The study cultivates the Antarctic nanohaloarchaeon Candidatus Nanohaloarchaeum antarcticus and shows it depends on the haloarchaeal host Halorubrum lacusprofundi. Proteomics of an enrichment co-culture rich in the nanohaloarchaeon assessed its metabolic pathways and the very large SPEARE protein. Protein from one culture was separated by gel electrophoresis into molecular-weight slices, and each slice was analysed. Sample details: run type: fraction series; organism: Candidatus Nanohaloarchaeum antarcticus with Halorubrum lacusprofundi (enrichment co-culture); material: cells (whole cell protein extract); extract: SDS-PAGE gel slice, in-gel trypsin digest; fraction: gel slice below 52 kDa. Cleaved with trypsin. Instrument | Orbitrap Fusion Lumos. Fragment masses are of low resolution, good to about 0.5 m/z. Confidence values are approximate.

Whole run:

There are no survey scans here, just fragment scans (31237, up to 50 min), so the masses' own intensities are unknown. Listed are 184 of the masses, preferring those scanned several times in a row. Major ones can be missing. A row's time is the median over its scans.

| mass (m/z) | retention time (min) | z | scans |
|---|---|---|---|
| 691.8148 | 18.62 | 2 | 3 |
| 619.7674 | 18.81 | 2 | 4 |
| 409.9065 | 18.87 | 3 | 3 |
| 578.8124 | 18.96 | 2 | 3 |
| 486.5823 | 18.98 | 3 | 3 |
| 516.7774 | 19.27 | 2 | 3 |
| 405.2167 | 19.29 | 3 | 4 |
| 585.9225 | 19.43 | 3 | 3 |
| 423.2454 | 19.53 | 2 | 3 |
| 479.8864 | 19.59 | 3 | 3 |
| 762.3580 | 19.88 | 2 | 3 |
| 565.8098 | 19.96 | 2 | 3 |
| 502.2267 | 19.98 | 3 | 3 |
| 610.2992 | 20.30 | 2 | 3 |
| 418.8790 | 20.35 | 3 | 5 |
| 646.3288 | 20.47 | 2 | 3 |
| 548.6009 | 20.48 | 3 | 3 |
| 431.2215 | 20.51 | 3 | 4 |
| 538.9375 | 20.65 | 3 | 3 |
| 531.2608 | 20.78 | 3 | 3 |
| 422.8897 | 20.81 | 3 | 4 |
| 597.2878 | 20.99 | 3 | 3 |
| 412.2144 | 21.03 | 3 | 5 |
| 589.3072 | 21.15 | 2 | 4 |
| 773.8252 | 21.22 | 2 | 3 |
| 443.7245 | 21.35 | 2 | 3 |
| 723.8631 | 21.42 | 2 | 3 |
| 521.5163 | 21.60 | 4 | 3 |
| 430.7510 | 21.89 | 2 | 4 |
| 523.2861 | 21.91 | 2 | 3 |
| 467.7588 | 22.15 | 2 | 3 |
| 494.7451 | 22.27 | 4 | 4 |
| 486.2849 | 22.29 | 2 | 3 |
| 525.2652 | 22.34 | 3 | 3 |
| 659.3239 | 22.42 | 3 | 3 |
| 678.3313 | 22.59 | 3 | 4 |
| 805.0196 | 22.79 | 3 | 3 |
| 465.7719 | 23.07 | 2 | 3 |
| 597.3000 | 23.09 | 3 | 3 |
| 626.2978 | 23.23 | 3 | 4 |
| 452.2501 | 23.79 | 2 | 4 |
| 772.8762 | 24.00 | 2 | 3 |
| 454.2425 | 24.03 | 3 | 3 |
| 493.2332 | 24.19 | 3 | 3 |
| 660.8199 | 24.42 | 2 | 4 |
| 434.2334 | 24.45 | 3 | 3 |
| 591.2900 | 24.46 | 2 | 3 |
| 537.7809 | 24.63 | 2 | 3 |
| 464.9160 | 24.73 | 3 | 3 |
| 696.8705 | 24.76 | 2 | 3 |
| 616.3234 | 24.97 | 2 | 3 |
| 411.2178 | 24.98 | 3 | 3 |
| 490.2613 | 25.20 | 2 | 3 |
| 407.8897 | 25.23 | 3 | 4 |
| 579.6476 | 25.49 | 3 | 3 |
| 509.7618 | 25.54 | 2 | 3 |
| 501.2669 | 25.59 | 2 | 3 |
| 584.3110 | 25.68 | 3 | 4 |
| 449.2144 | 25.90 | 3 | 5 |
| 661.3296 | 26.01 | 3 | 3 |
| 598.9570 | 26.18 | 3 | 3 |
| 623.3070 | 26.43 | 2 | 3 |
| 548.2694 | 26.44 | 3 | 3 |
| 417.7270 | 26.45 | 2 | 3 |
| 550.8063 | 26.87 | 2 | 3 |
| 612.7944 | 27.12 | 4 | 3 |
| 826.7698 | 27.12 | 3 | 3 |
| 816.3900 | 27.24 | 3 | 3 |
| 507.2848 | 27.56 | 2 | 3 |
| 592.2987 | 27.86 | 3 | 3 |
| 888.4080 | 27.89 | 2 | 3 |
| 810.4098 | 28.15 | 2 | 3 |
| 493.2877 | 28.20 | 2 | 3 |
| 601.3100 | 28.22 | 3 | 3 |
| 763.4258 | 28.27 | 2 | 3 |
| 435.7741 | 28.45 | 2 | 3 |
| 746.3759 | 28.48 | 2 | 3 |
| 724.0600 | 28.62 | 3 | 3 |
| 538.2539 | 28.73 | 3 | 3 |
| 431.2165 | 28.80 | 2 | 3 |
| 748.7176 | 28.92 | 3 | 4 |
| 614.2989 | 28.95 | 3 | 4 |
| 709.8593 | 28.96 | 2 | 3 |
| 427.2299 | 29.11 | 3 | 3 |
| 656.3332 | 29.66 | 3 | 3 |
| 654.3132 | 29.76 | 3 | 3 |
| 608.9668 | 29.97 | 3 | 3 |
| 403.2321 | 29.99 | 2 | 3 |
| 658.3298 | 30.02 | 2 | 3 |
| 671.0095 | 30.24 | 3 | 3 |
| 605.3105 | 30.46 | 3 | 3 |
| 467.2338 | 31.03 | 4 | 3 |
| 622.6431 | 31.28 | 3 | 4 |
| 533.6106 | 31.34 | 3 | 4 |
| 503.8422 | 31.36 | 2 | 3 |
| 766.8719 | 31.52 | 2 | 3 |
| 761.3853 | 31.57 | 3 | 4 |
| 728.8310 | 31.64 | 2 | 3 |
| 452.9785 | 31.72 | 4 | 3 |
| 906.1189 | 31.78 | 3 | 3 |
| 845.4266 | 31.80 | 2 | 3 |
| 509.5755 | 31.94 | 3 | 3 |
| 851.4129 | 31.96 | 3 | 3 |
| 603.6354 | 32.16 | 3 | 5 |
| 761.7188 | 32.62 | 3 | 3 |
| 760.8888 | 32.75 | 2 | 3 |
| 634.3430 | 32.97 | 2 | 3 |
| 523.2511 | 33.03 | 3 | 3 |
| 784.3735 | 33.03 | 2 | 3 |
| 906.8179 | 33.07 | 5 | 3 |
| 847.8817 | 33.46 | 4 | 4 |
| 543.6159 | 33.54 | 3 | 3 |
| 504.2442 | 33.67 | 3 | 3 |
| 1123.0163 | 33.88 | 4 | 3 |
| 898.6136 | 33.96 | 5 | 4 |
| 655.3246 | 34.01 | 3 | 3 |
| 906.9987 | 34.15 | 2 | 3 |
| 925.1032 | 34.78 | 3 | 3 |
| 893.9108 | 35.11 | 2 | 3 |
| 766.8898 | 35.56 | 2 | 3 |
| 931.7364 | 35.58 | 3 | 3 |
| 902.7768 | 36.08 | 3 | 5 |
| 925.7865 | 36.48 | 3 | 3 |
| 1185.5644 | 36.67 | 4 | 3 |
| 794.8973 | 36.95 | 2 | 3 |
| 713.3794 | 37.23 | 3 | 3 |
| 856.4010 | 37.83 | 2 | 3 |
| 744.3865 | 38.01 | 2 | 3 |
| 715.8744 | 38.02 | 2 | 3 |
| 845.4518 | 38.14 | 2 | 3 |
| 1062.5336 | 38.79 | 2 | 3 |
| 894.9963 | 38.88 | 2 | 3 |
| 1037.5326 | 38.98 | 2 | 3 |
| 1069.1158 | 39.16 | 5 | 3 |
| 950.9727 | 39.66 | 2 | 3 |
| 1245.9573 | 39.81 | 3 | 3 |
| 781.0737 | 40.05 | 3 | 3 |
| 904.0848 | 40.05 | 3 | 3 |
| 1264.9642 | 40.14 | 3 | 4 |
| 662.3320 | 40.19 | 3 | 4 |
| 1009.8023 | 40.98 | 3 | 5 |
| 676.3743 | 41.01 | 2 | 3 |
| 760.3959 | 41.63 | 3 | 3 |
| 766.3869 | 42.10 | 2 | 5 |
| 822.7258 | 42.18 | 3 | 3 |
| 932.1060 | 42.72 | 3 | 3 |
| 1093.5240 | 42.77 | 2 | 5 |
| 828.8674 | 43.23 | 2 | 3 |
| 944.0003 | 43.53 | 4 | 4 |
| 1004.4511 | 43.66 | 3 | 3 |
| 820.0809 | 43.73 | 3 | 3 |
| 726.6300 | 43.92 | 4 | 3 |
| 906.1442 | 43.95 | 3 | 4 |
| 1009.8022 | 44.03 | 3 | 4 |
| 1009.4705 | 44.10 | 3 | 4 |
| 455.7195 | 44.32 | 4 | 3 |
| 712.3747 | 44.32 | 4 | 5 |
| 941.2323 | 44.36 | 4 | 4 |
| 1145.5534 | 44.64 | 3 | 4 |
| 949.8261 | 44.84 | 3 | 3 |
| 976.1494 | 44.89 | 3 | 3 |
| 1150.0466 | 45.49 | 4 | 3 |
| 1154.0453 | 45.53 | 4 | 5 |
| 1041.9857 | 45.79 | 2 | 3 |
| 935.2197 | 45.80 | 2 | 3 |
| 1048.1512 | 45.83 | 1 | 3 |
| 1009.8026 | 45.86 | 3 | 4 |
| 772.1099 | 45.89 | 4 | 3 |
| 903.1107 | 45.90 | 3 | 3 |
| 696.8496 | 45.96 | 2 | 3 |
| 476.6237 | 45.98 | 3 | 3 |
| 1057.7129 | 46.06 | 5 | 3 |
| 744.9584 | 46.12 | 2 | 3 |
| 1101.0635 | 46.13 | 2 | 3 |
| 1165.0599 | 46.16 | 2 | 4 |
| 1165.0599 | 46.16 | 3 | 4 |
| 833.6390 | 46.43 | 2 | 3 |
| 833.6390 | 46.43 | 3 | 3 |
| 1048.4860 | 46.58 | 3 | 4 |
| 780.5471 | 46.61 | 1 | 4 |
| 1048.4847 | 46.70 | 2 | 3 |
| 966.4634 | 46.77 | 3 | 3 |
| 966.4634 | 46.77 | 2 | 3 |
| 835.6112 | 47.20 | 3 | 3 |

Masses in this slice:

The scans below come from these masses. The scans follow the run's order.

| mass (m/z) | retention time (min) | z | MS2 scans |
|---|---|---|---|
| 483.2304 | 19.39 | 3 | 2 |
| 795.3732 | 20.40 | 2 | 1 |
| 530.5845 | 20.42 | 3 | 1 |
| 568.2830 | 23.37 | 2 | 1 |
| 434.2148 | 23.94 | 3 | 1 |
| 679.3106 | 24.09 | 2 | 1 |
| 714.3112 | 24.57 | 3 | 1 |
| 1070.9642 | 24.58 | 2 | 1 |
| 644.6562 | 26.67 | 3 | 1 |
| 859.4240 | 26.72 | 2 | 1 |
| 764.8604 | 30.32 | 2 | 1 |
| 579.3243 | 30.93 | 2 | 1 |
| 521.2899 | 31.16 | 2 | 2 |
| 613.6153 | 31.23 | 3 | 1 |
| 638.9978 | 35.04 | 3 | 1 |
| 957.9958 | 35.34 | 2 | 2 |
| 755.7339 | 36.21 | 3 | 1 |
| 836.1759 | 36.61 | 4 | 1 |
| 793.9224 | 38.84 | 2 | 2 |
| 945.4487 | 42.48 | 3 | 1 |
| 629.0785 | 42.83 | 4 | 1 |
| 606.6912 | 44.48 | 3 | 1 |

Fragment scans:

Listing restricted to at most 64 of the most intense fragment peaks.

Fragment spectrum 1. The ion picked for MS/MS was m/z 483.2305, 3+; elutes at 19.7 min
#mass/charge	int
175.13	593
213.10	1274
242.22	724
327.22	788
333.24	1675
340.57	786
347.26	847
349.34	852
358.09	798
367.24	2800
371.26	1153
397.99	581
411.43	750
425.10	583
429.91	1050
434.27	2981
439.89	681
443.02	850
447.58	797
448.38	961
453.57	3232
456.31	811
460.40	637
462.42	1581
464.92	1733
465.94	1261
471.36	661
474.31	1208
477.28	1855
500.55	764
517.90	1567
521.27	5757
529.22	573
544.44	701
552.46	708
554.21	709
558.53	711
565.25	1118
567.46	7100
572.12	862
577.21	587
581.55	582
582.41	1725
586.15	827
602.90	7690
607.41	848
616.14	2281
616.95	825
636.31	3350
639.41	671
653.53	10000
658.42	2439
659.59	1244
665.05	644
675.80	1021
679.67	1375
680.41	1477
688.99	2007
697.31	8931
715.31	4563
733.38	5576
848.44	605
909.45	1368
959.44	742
Interpreted peaks:
ion	m/z
y1 +R	175.13
y3 +SA	333.24
y4 +T	434.27
y5 +S	521.27
y6 +D	636.31
y7 +P	733.38
y7 2+	367.24
y8 +D	848.44
y9 2+ +V	474.31
y10 2+ +R	552.46
b6	715.31
b10 2+	558.53
y11-H2O 2+	607.41
b3-H2O	327.22
b5-H2O	582.41
b6-H2O	697.31
b6-H2O 2+	349.34
b8-H2O	909.45
precursor-H2O 3+	477.28
Proposed peptide: ESQRVDPDSTSAR 0.99

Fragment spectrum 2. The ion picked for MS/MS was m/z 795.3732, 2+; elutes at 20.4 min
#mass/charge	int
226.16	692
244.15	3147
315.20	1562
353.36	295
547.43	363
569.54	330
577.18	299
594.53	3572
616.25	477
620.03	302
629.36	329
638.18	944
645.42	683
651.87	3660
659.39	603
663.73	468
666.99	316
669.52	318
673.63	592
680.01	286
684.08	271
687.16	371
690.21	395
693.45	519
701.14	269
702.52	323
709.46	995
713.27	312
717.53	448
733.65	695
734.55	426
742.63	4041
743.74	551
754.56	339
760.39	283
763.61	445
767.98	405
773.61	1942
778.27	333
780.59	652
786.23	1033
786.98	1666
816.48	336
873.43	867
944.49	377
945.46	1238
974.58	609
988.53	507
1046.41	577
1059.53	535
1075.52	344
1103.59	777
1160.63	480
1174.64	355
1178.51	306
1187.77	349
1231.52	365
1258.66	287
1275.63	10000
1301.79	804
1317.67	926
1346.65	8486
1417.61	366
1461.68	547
Interpreted peaks:
ion	m/z
y2 +PK	244.15
y3 +A	315.20
y7	645.42
y9 +VE	873.43
y10 +T	974.58
y12 +GR	1187.77
y12 2+	594.53
y13 2+ +D	651.87
y14 +D	1417.61
y14 2+	709.46
b6	616.25
b8 +TV	816.48
b9 +E	945.46
b10 +T	1046.41
b11 +G	1103.59
b12 +G	1160.63
b13 +D	1275.63
b13 2+	638.18
b14 +A	1346.65
y2-H2O	226.16
b13-NH3	1258.66
a11	1075.52
precursor-H2O 2+	786.23
Proposed peptide: TADDGRTVETGGDAPK 0.99

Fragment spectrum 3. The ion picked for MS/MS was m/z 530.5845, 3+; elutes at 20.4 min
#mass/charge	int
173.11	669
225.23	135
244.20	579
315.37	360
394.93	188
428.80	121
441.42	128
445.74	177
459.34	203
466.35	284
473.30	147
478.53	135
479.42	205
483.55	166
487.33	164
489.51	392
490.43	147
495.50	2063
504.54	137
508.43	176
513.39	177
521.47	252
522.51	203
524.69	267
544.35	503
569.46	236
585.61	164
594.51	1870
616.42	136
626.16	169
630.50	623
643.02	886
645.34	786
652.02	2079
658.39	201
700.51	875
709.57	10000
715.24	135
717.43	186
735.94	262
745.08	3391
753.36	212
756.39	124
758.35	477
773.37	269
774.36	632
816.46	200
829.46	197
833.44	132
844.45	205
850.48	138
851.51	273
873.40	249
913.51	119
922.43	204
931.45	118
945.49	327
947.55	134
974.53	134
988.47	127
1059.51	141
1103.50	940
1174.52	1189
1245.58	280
The same neutral mass as scan 2, at another charge and at about the same time. The peaks in common include scan 2's y2, y3, y7, y9, y10, y12 2+, y13 2+ and y14 2+.
Interpreted peaks:
ion	m/z
y2 +PK	244.20
y3 +A	315.37
y6 +GGD	544.35
y7 +T	645.34
y8 +E	774.36
y9 +V	873.40
y10 +T	974.53
y12 2+ +GR	594.51
y13 2+ +D	652.02
y14 2+ +D	709.57
y15 2+ +A	745.08
b2 +TA	173.11
b8	816.46
b9 +E	945.49
b11 +TG	1103.50
y13-H2O 2+	643.02
y14-H2O 2+	700.51
y15-H2O 2+	735.94
precursor-H2O 3+	524.69
Proposed peptide: TADDGRTVETGGDAPK 0.99

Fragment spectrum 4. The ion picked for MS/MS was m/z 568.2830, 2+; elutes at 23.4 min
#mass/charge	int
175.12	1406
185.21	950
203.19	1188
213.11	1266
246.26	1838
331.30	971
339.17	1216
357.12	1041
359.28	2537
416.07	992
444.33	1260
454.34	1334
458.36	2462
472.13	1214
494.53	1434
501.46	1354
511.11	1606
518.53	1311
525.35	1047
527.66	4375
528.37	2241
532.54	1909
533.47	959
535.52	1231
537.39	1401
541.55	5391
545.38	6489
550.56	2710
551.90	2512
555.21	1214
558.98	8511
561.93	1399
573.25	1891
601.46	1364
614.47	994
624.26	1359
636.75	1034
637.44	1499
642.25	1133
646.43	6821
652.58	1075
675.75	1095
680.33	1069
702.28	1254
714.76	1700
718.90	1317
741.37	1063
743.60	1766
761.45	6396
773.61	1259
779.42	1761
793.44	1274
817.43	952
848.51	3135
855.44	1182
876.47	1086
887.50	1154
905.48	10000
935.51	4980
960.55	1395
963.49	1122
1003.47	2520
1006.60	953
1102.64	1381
Interpreted peaks:
ion	m/z
y1 +R	175.12
y2 +A	246.26
y3 +I	359.28
y4 +V	458.36
y5 +S	545.38
y6 +T	646.43
y7 +D	761.45
y8 +S	848.51
y9 +G	905.48
y10 +T	1006.60
y5-NH3	528.37
y9-H2O	887.50
b2-H2O	213.11
b4-H2O	357.12
b5-H2O	472.13
b6-H2O	573.25
a2	203.19
precursor-H2O 2+	558.98
Proposed peptide: ETGSDTSVIAR 0.99

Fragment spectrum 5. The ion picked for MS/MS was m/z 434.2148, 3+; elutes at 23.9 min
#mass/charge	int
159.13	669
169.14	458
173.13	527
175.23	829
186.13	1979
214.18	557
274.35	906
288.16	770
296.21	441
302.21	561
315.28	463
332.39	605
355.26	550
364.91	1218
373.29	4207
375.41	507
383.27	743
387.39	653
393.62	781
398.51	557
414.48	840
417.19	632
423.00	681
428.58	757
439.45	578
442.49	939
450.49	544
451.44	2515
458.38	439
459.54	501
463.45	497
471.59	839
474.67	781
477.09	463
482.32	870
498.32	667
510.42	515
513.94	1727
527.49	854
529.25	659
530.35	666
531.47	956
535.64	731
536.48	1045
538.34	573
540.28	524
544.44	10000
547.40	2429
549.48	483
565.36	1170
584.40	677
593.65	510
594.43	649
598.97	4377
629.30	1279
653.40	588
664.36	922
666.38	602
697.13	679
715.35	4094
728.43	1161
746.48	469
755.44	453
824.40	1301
Interpreted peaks:
ion	m/z
y1 +R	175.23
y2 +V	274.35
y11 2+	594.43
b4	375.41
b7 +ESH	728.43
b7 2+	364.91
b8 2+ +V	414.48
Proposed peptide: LGM[Oxidation]GESHVEAVR 0.55; alternatively something else 0.45

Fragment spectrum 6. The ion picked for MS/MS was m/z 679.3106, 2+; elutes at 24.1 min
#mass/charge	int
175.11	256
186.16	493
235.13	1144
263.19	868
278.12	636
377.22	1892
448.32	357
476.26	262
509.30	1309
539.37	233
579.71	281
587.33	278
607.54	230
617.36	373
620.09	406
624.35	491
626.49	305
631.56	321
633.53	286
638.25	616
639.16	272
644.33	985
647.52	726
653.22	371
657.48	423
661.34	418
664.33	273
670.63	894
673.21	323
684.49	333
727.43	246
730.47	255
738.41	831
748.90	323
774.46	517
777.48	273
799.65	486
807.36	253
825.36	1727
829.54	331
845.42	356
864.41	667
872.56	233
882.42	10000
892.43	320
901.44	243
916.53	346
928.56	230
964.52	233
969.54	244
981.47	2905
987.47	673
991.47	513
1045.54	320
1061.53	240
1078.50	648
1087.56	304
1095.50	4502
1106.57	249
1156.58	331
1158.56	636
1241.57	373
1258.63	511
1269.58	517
Interpreted peaks:
ion	m/z
y1 +R	175.11
y4 +GNY	509.30
y5 +D	624.35
y6 +N	738.41
y7 +S	825.36
y8 +G	882.42
y9 +V	981.47
y10 +N	1095.50
y11 +Y	1258.63
b2 +VY	263.19
b3 +N	377.22
b4 +V	476.26
y7-H2O	807.36
y8-H2O	864.41
y9-NH3	964.52
y10-NH3	1078.50
y11-NH3	1241.57
a2	235.13
a4	448.32
precursor-H2O 2+	670.63
Proposed peptide: VYNVGSNDGNYR 0.99

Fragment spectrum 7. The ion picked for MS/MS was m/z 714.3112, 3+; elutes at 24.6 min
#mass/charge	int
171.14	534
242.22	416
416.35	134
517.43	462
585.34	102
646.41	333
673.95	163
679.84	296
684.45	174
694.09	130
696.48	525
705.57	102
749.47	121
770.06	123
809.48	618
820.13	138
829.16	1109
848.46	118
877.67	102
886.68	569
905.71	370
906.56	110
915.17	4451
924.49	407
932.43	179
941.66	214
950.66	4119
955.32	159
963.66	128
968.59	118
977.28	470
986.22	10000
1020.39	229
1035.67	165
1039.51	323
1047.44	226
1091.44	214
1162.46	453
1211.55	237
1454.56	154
Interpreted peaks:
ion	m/z
y4	416.35
y5 +T	517.43
y6 +E	646.41
y7 +Y	809.48
y8 +D	924.49
y9 +D	1039.51
y11 +GD	1211.55
y14 2+ +C[Carbamidomethyl]ER	829.16
y15 2+ +D	886.68
y16 2+ +G	915.17
y17 2+ +A	950.66
y18 2+ +A	986.22
b2 +AV	171.14
b3 +A	242.22
y17-H2O 2+	941.66
Proposed peptide: AVAAGDC[Carbamidomethyl]ERGDDDYETAVAR 0.99

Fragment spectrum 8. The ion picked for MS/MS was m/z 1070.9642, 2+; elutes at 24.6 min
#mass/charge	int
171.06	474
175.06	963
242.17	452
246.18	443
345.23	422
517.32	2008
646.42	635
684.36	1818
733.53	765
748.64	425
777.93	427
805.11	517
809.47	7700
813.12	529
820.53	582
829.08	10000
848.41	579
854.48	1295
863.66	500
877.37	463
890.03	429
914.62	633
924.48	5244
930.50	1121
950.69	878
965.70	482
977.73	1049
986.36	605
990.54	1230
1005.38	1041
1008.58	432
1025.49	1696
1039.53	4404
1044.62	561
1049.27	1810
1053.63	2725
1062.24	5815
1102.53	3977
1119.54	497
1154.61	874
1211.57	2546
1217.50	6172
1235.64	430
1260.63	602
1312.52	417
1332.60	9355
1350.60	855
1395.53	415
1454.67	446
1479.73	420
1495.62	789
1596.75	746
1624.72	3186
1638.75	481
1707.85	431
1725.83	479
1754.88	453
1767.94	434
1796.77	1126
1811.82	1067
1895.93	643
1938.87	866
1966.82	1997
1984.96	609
The same neutral mass as scan 7, at another charge and at about the same time. Shared peaks include that scan's y5, y6, y7, y8, y9, y11, y14 2+ and y17 2+.
Interpreted peaks:
ion	m/z
y1 +R	175.06
y2 +A	246.18
y3 +V	345.23
y5 +TA	517.32
y6 +E	646.42
y7 +Y	809.47
y8 +D	924.48
y9 +D	1039.53
y10 +D	1154.61
y11 +G	1211.57
y12 2+ +R	684.36
y14 2+ +C[Carbamidomethyl]E	829.08
y17 2+ +AGD	950.69
b2 +AV	171.06
b3 +A	242.17
b9	930.50
b11 +GD	1102.53
b12 +D	1217.50
b13 +D	1332.60
b14 +Y	1495.62
b15 +E	1624.72
b16 +T	1725.83
b17 +A	1796.77
b18 +V	1895.93
b19 +A	1966.82
y12-NH3	1350.60
y13-NH3	1479.73
y14-H2O	1638.75
y15-NH3	1754.88
y15-H2O 2+	877.37
y16-NH3	1811.82
b16-H2O	1707.85
b16-H2O 2+	854.48
a15	1596.75
a19	1938.87
precursor-H2O 2+	1062.24
Proposed peptide: AVAAGDC[Carbamidomethyl]ERGDDDYETAVAR 0.99

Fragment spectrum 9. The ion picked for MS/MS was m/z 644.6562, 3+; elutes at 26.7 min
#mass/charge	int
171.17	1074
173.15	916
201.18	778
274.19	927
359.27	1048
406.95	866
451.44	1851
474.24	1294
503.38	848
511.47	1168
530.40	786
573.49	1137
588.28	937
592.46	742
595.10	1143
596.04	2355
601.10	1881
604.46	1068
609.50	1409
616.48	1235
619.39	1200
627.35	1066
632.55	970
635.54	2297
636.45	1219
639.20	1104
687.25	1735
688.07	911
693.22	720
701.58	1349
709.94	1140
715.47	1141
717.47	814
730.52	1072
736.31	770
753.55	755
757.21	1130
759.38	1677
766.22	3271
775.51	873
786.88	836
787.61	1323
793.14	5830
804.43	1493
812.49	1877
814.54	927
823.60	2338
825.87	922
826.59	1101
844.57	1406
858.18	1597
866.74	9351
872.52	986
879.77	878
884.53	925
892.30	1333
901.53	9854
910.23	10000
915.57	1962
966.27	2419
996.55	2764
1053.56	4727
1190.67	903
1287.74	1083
Interpreted peaks:
ion	m/z
y3 +AIR	359.27
y4 +D	474.24
y5 +V	573.49
y7 +AA	715.47
y8 +P	812.49
y8 2+	406.95
y10 +PS	996.55
y11 +G	1053.56
y12 +H	1190.67
y12 2+	596.04
y13 +P	1287.74
y14 2+ +N	701.58
y15 2+ +E	766.22
y17 2+ +SN	866.74
y18 2+ +S	910.23
b2 +LS	201.18
b12 2+	609.50
b16 2+	787.61
b18 2+ +AI	879.77
y14-NH3 2+	693.22
a2	173.15
y6-NH3 or b6-H2O	627.35
Proposed peptide: LSSNENPHGPSPAAVDAIR 0.99

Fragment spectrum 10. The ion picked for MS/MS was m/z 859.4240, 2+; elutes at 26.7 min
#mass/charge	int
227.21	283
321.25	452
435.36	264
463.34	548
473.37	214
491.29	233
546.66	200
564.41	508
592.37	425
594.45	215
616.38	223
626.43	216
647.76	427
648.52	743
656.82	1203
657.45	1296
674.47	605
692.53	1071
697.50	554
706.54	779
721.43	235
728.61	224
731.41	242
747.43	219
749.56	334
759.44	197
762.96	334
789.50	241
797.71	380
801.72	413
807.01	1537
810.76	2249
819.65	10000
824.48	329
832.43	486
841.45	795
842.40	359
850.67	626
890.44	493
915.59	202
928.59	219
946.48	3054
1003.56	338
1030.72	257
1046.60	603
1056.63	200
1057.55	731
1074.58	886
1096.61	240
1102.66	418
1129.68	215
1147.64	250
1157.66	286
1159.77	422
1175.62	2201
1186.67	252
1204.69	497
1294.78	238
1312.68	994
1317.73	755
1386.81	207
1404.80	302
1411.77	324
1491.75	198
Interpreted peaks: no ion series assigned
Proposed peptide: unassigned

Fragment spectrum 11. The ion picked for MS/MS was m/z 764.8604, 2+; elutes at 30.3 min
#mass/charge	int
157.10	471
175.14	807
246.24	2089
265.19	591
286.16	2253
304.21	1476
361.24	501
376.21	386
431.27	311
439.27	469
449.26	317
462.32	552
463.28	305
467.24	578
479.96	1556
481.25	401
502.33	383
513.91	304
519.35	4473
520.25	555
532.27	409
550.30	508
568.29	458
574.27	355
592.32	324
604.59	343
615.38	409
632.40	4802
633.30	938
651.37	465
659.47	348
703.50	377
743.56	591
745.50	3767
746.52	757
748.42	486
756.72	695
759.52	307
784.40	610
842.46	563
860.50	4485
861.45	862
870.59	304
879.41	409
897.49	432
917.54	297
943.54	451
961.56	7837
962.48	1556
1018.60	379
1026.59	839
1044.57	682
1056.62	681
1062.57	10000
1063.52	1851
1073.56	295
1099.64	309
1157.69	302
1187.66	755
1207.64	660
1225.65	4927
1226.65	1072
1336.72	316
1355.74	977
Interpreted peaks:
ion	m/z
y2 +AR	246.24
y3 +D	361.24
y4 +T	462.32
y5 +G	519.35
y6 +L	632.40
y7 +I	745.50
y8 +D	860.50
y9 +T	961.56
y10 +T	1062.57
y11 +Y	1225.65
b3 +SSE	304.21
b4 +Y	467.24
b5 +T	568.29
b7 +TD	784.40
b8 +I	897.49
y5-NH3	502.33
y6-NH3	615.38
y8-H2O	842.46
y9-H2O	943.54
y10-H2O	1044.57
y11-H2O	1207.64
b3-H2O	286.16
b4-H2O	449.26
b5-H2O	550.30
b6-H2O	651.37
b8-H2O	879.41
a4	439.27
b2 or y1	175.14
y5 M+1	520.25
y6 M+1	633.30
y7 M+1	746.52
y8 M+1	861.45
y9 M+1	962.48
y10 M+1	1063.52
y11 M+1	1226.65
Proposed peptide: SSEYTTDILGTDAR 0.99

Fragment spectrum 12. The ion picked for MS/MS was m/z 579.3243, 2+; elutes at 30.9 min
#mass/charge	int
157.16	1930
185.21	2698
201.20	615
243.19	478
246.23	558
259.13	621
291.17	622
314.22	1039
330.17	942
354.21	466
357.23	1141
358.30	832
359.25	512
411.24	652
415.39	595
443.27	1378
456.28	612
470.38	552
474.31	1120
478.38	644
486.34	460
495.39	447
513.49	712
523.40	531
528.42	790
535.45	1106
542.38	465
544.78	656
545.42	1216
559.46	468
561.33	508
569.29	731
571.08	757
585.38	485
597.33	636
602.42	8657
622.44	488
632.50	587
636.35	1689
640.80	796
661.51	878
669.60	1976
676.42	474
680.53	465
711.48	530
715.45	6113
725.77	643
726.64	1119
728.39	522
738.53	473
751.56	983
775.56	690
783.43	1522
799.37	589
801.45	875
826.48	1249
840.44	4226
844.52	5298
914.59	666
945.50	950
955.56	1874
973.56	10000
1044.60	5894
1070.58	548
Interpreted peaks:
ion	m/z
y2 +VK	246.23
y4 +DI	474.31
y5 +A	545.42
y6 +G	602.42
y7 +L	715.45
y8 +E	844.52
y9 +E	973.56
y10 +A	1044.60
b2 +LA	185.21
b3 +E	314.22
b4 +E	443.27
b8	799.37
y4-H2O	456.28
y8-H2O	826.48
y9-H2O	955.56
a2	157.16
a4	415.39
Proposed peptide: LAEELGADIVK 0.99

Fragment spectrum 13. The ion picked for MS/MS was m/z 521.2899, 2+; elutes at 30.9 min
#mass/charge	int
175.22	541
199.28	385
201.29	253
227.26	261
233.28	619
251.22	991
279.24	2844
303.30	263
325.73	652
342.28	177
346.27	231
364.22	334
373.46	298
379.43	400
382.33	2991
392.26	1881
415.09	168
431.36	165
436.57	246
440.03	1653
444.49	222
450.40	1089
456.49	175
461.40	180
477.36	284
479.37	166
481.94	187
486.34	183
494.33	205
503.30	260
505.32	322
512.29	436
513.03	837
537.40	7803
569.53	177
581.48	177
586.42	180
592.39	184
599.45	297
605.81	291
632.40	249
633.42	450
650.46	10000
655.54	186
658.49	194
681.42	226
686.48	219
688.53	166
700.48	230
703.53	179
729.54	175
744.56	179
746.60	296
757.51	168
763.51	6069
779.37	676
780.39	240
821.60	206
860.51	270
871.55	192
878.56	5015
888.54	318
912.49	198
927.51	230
Interpreted peaks:
ion	m/z
y3 +RFK	450.40
y4 +S	537.40
y5 +I	650.46
y5 2+	325.73
y6 +L	763.51
y6 2+	382.33
y7 +D	878.56
y7 2+	440.03
b2 +YD	279.24
b3 +L	392.26
b4 +I	505.32
b5 +S	592.39
y5-H2O	632.40
y5-NH3	633.42
y6-NH3	746.60
y7-H2O	860.51
a2	251.22
a3	364.22
a4	477.36
Proposed peptide: YDLISRFK 0.98

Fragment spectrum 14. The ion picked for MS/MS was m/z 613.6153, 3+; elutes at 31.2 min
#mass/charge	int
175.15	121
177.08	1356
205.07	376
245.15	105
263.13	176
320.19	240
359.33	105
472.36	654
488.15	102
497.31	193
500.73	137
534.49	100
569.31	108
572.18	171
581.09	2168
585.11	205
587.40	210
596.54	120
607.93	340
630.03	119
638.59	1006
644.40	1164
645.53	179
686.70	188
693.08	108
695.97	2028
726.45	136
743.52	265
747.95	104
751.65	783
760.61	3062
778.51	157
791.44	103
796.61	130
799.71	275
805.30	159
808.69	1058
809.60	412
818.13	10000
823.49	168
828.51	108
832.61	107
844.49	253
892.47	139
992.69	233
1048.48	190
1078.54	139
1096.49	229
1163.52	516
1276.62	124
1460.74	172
Interpreted peaks: no ion series assigned
Proposed peptide: unidentified

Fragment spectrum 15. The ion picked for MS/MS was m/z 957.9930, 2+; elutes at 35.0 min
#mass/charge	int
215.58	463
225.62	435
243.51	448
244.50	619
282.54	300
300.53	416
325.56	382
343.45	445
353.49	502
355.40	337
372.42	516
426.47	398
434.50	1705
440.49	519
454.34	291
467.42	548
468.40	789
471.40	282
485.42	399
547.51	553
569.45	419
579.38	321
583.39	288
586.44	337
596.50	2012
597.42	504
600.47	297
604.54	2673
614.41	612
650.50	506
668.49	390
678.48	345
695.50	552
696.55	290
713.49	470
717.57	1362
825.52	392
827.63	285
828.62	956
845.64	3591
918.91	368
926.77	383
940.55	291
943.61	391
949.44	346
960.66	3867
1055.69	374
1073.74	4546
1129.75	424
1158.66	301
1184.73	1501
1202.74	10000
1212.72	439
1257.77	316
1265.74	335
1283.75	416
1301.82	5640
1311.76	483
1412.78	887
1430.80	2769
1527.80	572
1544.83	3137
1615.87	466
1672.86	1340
Interpreted peaks:
ion	m/z
y4	434.50
y5 +I	547.51
y6 +G	604.54
y7 +L	717.57
y8 +Q	845.64
y9 +D	960.66
y10 +L	1073.74
y11 +E	1202.74
y12 +V	1301.82
y13 +E	1430.80
y14 +N	1544.83
y15 +A	1615.87
y16 +G	1672.86
b5	485.42
b6 +E	614.41
b7 +V	713.49
b12	1311.76
y8-H2O	827.63
y8-NH3	828.62
y9-NH3	943.61
y10-H2O	1055.69
y11-H2O	1184.73
y13-H2O	1412.78
y14-NH3	1527.80
b5-H2O	467.42
b5-NH3	468.40
b6-H2O	596.50
b7-H2O	695.50
b8-NH3	825.52
a4	343.45
Proposed peptide: ELGANEVELDQLGIGTTR 0.99

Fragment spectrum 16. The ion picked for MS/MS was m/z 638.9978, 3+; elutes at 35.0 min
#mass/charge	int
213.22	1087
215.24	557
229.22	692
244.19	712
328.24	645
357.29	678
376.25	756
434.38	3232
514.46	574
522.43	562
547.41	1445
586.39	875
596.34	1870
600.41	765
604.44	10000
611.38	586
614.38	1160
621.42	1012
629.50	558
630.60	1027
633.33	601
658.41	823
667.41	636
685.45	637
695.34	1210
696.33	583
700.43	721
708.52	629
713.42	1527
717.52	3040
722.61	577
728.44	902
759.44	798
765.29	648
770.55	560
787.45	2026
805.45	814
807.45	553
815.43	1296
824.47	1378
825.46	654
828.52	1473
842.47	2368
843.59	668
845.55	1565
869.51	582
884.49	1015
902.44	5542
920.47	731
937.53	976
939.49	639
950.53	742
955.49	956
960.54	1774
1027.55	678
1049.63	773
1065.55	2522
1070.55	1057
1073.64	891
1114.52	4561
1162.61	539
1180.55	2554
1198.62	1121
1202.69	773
The same neutral mass as scan 15, in a different charge state and at about the same time. Recurring here: scan 15's y4, y5, y6, y7, y8, y9, y10 and y11.
Interpreted peaks:
ion	m/z
y4	434.38
y5 +I	547.41
y6 +G	604.44
y7 +L	717.52
y8 +Q	845.55
y9 +D	960.54
y10 +L	1073.64
y11 +E	1202.69
b6	614.38
b7 +V	713.42
b8 +E	842.47
b9 +L	955.49
b10 +D	1070.55
b11 +Q	1198.62
y7-NH3	700.43
y17-H2O 2+	884.49
b6-H2O	596.34
b7-H2O	695.34
b8-H2O	824.47
b9-H2O	937.53
a2	215.24
y6-H2O or a6	586.39
b8 M+1	843.59
Proposed peptide: ELGANEVELDQLGIGTTR 0.99

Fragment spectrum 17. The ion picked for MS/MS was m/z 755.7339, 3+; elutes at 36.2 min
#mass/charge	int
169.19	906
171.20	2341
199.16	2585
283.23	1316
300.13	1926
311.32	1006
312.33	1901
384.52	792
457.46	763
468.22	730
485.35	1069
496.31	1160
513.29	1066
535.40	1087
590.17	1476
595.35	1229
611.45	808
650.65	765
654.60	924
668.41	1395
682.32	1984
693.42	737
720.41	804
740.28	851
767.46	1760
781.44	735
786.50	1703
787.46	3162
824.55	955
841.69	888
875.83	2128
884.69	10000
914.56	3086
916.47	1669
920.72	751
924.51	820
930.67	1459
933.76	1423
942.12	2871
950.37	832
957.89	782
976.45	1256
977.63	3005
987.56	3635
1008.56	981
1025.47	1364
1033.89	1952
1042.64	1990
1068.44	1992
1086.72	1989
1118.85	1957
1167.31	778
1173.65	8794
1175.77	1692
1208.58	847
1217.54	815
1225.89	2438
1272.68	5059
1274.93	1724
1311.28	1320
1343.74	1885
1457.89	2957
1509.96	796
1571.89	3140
Interpreted peaks:
ion	m/z
y4	535.40
y6 +HD	787.46
y7 +E	916.47
y8 +A	987.56
y9 +V	1086.72
y10 +S	1173.65
y11 +V	1272.68
y12 +A	1343.74
y13 +N	1457.89
y14 +N	1571.89
y14 2+	786.50
y16 2+ +PV	884.69
y17 2+ +D	942.12
y18 2+ +A	977.63
y19 2+ +I	1033.89
b2 +VV	199.16
b3 +I	312.33
b6 +ADP	595.35
b15 2+	740.28
y13-H2O 2+	720.41
a2	171.20
y16 3+ or b12 2+	590.17
Proposed peptide: VVIADPVNNAVSVAEHDQFLK 0.99

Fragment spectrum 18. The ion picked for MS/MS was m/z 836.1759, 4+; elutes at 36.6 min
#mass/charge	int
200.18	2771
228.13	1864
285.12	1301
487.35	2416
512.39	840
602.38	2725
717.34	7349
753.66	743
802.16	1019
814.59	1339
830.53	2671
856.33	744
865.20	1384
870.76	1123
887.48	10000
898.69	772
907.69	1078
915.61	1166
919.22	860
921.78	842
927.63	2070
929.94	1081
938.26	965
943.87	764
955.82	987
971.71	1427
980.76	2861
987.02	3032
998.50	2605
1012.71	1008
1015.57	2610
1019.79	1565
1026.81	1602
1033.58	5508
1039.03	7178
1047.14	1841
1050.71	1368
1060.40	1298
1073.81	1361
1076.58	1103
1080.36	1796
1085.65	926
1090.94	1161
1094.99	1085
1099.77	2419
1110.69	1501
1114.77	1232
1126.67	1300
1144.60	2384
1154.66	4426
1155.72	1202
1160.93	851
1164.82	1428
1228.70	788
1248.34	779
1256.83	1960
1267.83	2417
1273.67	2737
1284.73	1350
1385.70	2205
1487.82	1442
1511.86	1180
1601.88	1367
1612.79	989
Interpreted peaks:
ion	m/z
y4	487.35
y5 +D	602.38
y6 +D	717.34
y7 +L	830.53
y8 +G	887.48
y9 +Q	1015.57
y10 +E	1144.60
y11 +E	1273.67
y13 +TL	1487.82
y14 +N	1601.88
y17 2+ +ETK	980.76
y19 2+ +ID	1094.99
y25 3+	943.87
y26 3+ +E	987.02
y28 3+ +GV	1039.03
b2 +NL	228.13
b3 +G	285.12
b11	1154.66
b12 +I	1267.83
b14 +DE	1511.86
b15 +T	1612.79
b20 2+	1099.77
b23 2+ +EQG	1256.83
y9-NH3	998.50
y15-H2O 2+	856.33
y17-H2O 2+	971.71
y19-H2O 2+	1085.65
b17-H2O 2+	919.22
a2	200.18
a11 or y10-H2O	1126.67
b11 M+1	1155.72
Proposed peptide: NLGVEAARETIIDETKNTLEEQGLDDVNVR 0.99

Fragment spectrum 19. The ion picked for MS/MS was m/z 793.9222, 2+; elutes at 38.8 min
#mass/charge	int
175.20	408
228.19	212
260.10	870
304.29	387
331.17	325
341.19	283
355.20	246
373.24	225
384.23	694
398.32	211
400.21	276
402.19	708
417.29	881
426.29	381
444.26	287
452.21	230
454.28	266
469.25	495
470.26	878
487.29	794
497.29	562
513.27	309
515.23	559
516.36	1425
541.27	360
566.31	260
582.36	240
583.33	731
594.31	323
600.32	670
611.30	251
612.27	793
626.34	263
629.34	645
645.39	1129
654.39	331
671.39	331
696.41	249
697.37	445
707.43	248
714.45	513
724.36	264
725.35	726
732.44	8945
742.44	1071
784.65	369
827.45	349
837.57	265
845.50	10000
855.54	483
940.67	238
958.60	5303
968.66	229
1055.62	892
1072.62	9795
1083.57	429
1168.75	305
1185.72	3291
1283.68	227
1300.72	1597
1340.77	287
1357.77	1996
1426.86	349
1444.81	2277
Interpreted peaks:
ion	m/z
y1 +R	175.20
y2 +E	304.29
y3 +I	417.29
y4 +V	516.36
y5 +E	645.39
y6 +S	732.44
y7 +I	845.50
y8 +L	958.60
y9 +N	1072.62
y10 +L	1185.72
y11 +D	1300.72
y12 +G	1357.77
y13 +S	1444.81
b5	402.19
b6 +L	515.23
b7 +N	629.34
b8 +L	742.44
b9 +I	855.54
y3-NH3	400.21
y8-H2O	940.67
y9-NH3	1055.62
y10-NH3	1168.75
y12-NH3	1340.77
y13-H2O	1426.86
b5-H2O	384.23
b6-H2O	497.29
b7-H2O	611.30
b7-NH3	612.27
b8-H2O	724.36
b8-NH3	725.35
b9-H2O	837.57
a6	487.29
Proposed peptide: AASGDLNLISEVIER 0.99

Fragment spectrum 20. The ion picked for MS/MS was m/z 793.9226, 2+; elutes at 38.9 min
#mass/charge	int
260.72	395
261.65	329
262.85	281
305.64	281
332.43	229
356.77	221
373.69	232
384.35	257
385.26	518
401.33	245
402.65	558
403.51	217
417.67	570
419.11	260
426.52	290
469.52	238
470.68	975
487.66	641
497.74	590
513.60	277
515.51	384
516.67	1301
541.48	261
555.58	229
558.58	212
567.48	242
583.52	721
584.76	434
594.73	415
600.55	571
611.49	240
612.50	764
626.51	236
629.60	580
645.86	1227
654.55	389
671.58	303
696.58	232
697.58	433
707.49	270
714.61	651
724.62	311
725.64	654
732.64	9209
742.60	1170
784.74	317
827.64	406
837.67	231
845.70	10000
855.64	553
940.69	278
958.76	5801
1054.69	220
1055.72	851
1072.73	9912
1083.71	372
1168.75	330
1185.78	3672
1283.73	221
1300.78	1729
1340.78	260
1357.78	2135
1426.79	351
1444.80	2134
Same precursor as scan 19 and at about the same time. Shared peaks include that scan's y6, y7, y8, y9, y10, y11, y12 and y13.
Interpreted peaks:
ion	m/z
y4	516.67
y6 +SE	732.64
y7 +I	845.70
y8 +L	958.76
y9 +N	1072.73
y10 +L	1185.78
y11 +D	1300.78
y12 +G	1357.78
y13 +S	1444.80
b6	515.51
b7 +N	629.60
b8 +L	742.60
b9 +I	855.64
y8-H2O	940.69
y9-NH3	1055.72
b5-H2O	384.35
b7-H2O	611.49
b7-NH3	612.50
b8-H2O	724.62
b8-NH3	725.64
b9-H2O	837.67
Proposed peptide: AASGDLNLISEVIER 0.99

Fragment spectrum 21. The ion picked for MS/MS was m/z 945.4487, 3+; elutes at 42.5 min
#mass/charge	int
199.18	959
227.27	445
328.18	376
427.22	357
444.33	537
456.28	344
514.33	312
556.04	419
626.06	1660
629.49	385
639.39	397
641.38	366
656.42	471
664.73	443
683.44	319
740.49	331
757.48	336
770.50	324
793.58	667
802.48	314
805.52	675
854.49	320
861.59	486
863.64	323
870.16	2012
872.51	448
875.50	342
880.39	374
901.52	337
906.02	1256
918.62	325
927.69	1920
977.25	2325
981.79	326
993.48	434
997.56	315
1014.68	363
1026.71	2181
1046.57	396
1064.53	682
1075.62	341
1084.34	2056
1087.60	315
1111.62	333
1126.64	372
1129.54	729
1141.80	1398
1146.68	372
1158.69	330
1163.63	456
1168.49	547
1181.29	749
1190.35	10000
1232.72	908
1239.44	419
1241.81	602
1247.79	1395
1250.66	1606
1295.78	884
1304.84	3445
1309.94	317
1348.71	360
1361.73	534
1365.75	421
Interpreted peaks:
ion	m/z
y3 +RLR	444.33
y5 +PD	656.42
y11	1250.66
y11 2+	626.06
y12 +D	1365.75
y12 2+	683.44
y14 2+ +ML	805.52
y16 2+ +DE	927.69
y17 2+ +V	977.25
y18 2+ +V	1026.71
y19 2+ +D	1084.34
y20 2+ +D	1141.80
y21 2+ +P	1190.35
y22 2+ +D	1247.79
y23 2+ +N	1304.84
b2 +LI	227.27
b4 +ND	456.28
y5-NH3	639.39
y6-NH3	802.48
y7-H2O	872.51
y11-H2O	1232.72
y23-H2O 2+	1295.78
a2	199.18
y15 2+ or y23 3+	870.16
Proposed peptide: LINDPDDVVDEMLDGMTAAYPDRLR 0.99

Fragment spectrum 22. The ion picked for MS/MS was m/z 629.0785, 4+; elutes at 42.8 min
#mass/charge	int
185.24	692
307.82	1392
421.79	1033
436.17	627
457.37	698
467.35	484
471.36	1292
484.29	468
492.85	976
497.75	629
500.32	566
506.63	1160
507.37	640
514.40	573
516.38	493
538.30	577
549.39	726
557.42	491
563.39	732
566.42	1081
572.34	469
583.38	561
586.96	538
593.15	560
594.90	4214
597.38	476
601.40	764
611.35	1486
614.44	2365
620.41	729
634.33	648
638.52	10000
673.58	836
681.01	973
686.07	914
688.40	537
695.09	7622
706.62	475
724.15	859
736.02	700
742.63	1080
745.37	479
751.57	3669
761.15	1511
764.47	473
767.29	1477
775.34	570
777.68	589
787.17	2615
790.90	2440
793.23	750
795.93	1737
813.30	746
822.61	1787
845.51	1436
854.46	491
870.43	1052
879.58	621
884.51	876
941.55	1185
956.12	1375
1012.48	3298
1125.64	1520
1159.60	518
Interpreted peaks:
ion	m/z
y5	614.44
y5 2+	307.82
y9 2+	492.85
y10 2+ +F	566.42
y11 2+ +G	594.90
y12 2+ +S	638.52
y13 2+ +L	695.09
y14 2+ +L	751.57
y15 2+ +A	787.17
y16 2+ +A	822.61
y19 2+ +GPL	956.12
y23 3+	795.93
b9	870.43
b10 +A	941.55
b10 2+	471.36
b11 +A	1012.48
b12 +L	1125.64
b12 2+	563.39
y4-NH3	500.32
y5-NH3	597.38
y8-NH3	854.46
y13-H2O 2+	686.07
y14-H2O 2+ or y22 3+	742.63
Proposed peptide: GAC[Carbamidomethyl]DAKGPLAALLSGFLAADPERGR 0.99

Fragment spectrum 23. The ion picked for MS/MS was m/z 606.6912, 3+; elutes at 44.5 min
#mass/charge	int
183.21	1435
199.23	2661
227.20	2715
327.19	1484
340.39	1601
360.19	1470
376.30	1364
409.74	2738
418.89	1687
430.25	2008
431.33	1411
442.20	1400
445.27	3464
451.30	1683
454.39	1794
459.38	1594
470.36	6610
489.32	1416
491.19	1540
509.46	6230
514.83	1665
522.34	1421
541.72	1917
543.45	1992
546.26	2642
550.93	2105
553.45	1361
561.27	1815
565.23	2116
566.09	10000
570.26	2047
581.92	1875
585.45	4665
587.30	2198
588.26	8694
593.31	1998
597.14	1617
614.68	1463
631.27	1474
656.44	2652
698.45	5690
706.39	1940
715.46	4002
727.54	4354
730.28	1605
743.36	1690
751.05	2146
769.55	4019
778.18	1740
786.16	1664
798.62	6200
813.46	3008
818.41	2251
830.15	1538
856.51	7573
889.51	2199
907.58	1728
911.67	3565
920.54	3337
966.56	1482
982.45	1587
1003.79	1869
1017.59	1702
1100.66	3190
Interpreted peaks:
ion	m/z
y4	430.25
y5 +I	543.45
y6 +L	656.44
y7 +A	727.54
y8 +A	798.62
y9 +L	911.67
b6	565.23
b9 2+ +LGT	418.89
b10 +A	907.58
b10 2+	454.39
b12 2+ +LA	546.26
b13 2+ +A	581.92
b10-H2O	889.51
b10-H2O 2+	445.27
Proposed peptide: HADAAVLGTALAALIVGVR 0.90

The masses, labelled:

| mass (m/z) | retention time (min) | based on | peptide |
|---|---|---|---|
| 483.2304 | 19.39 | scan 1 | ESQRVDPDSTSAR |
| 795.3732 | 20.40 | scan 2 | TADDGRTVETGGDAPK |
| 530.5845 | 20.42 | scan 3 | TADDGRTVETGGDAPK |
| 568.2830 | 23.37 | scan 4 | ETGSDTSVIAR |
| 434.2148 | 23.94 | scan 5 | LGM[Oxidation]GESHVEAVR (uncertain) |
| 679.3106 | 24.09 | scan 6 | VYNVGSNDGNYR |
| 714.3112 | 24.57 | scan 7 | AVAAGDC[Carbamidomethyl]ERGDDDYETAVAR |
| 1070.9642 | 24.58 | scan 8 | AVAAGDC[Carbamidomethyl]ERGDDDYETAVAR |
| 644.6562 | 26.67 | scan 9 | LSSNENPHGPSPAAVDAIR |
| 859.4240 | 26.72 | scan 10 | unassigned |
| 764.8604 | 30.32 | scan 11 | SSEYTTDILGTDAR |
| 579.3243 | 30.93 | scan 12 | LAEELGADIVK |
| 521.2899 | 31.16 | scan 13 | YDLISRFK |
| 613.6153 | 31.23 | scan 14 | unassigned |
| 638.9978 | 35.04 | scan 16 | ELGANEVELDQLGIGTTR |
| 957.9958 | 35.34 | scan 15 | ELGANEVELDQLGIGTTR |
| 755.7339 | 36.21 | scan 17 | VVIADPVNNAVSVAEHDQFLK |
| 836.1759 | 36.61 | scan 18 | NLGVEAARETIIDETKNTLEEQGLDDVNVR |
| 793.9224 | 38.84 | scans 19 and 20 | AASGDLNLISEVIER |
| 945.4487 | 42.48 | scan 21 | LINDPDDVVDEMLDGMTAAYPDRLR |
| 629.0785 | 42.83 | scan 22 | GAC[Carbamidomethyl]DAKGPLAALLSGFLAADPERGR |
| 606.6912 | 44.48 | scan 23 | HADAAVLGTALAALIVGVR |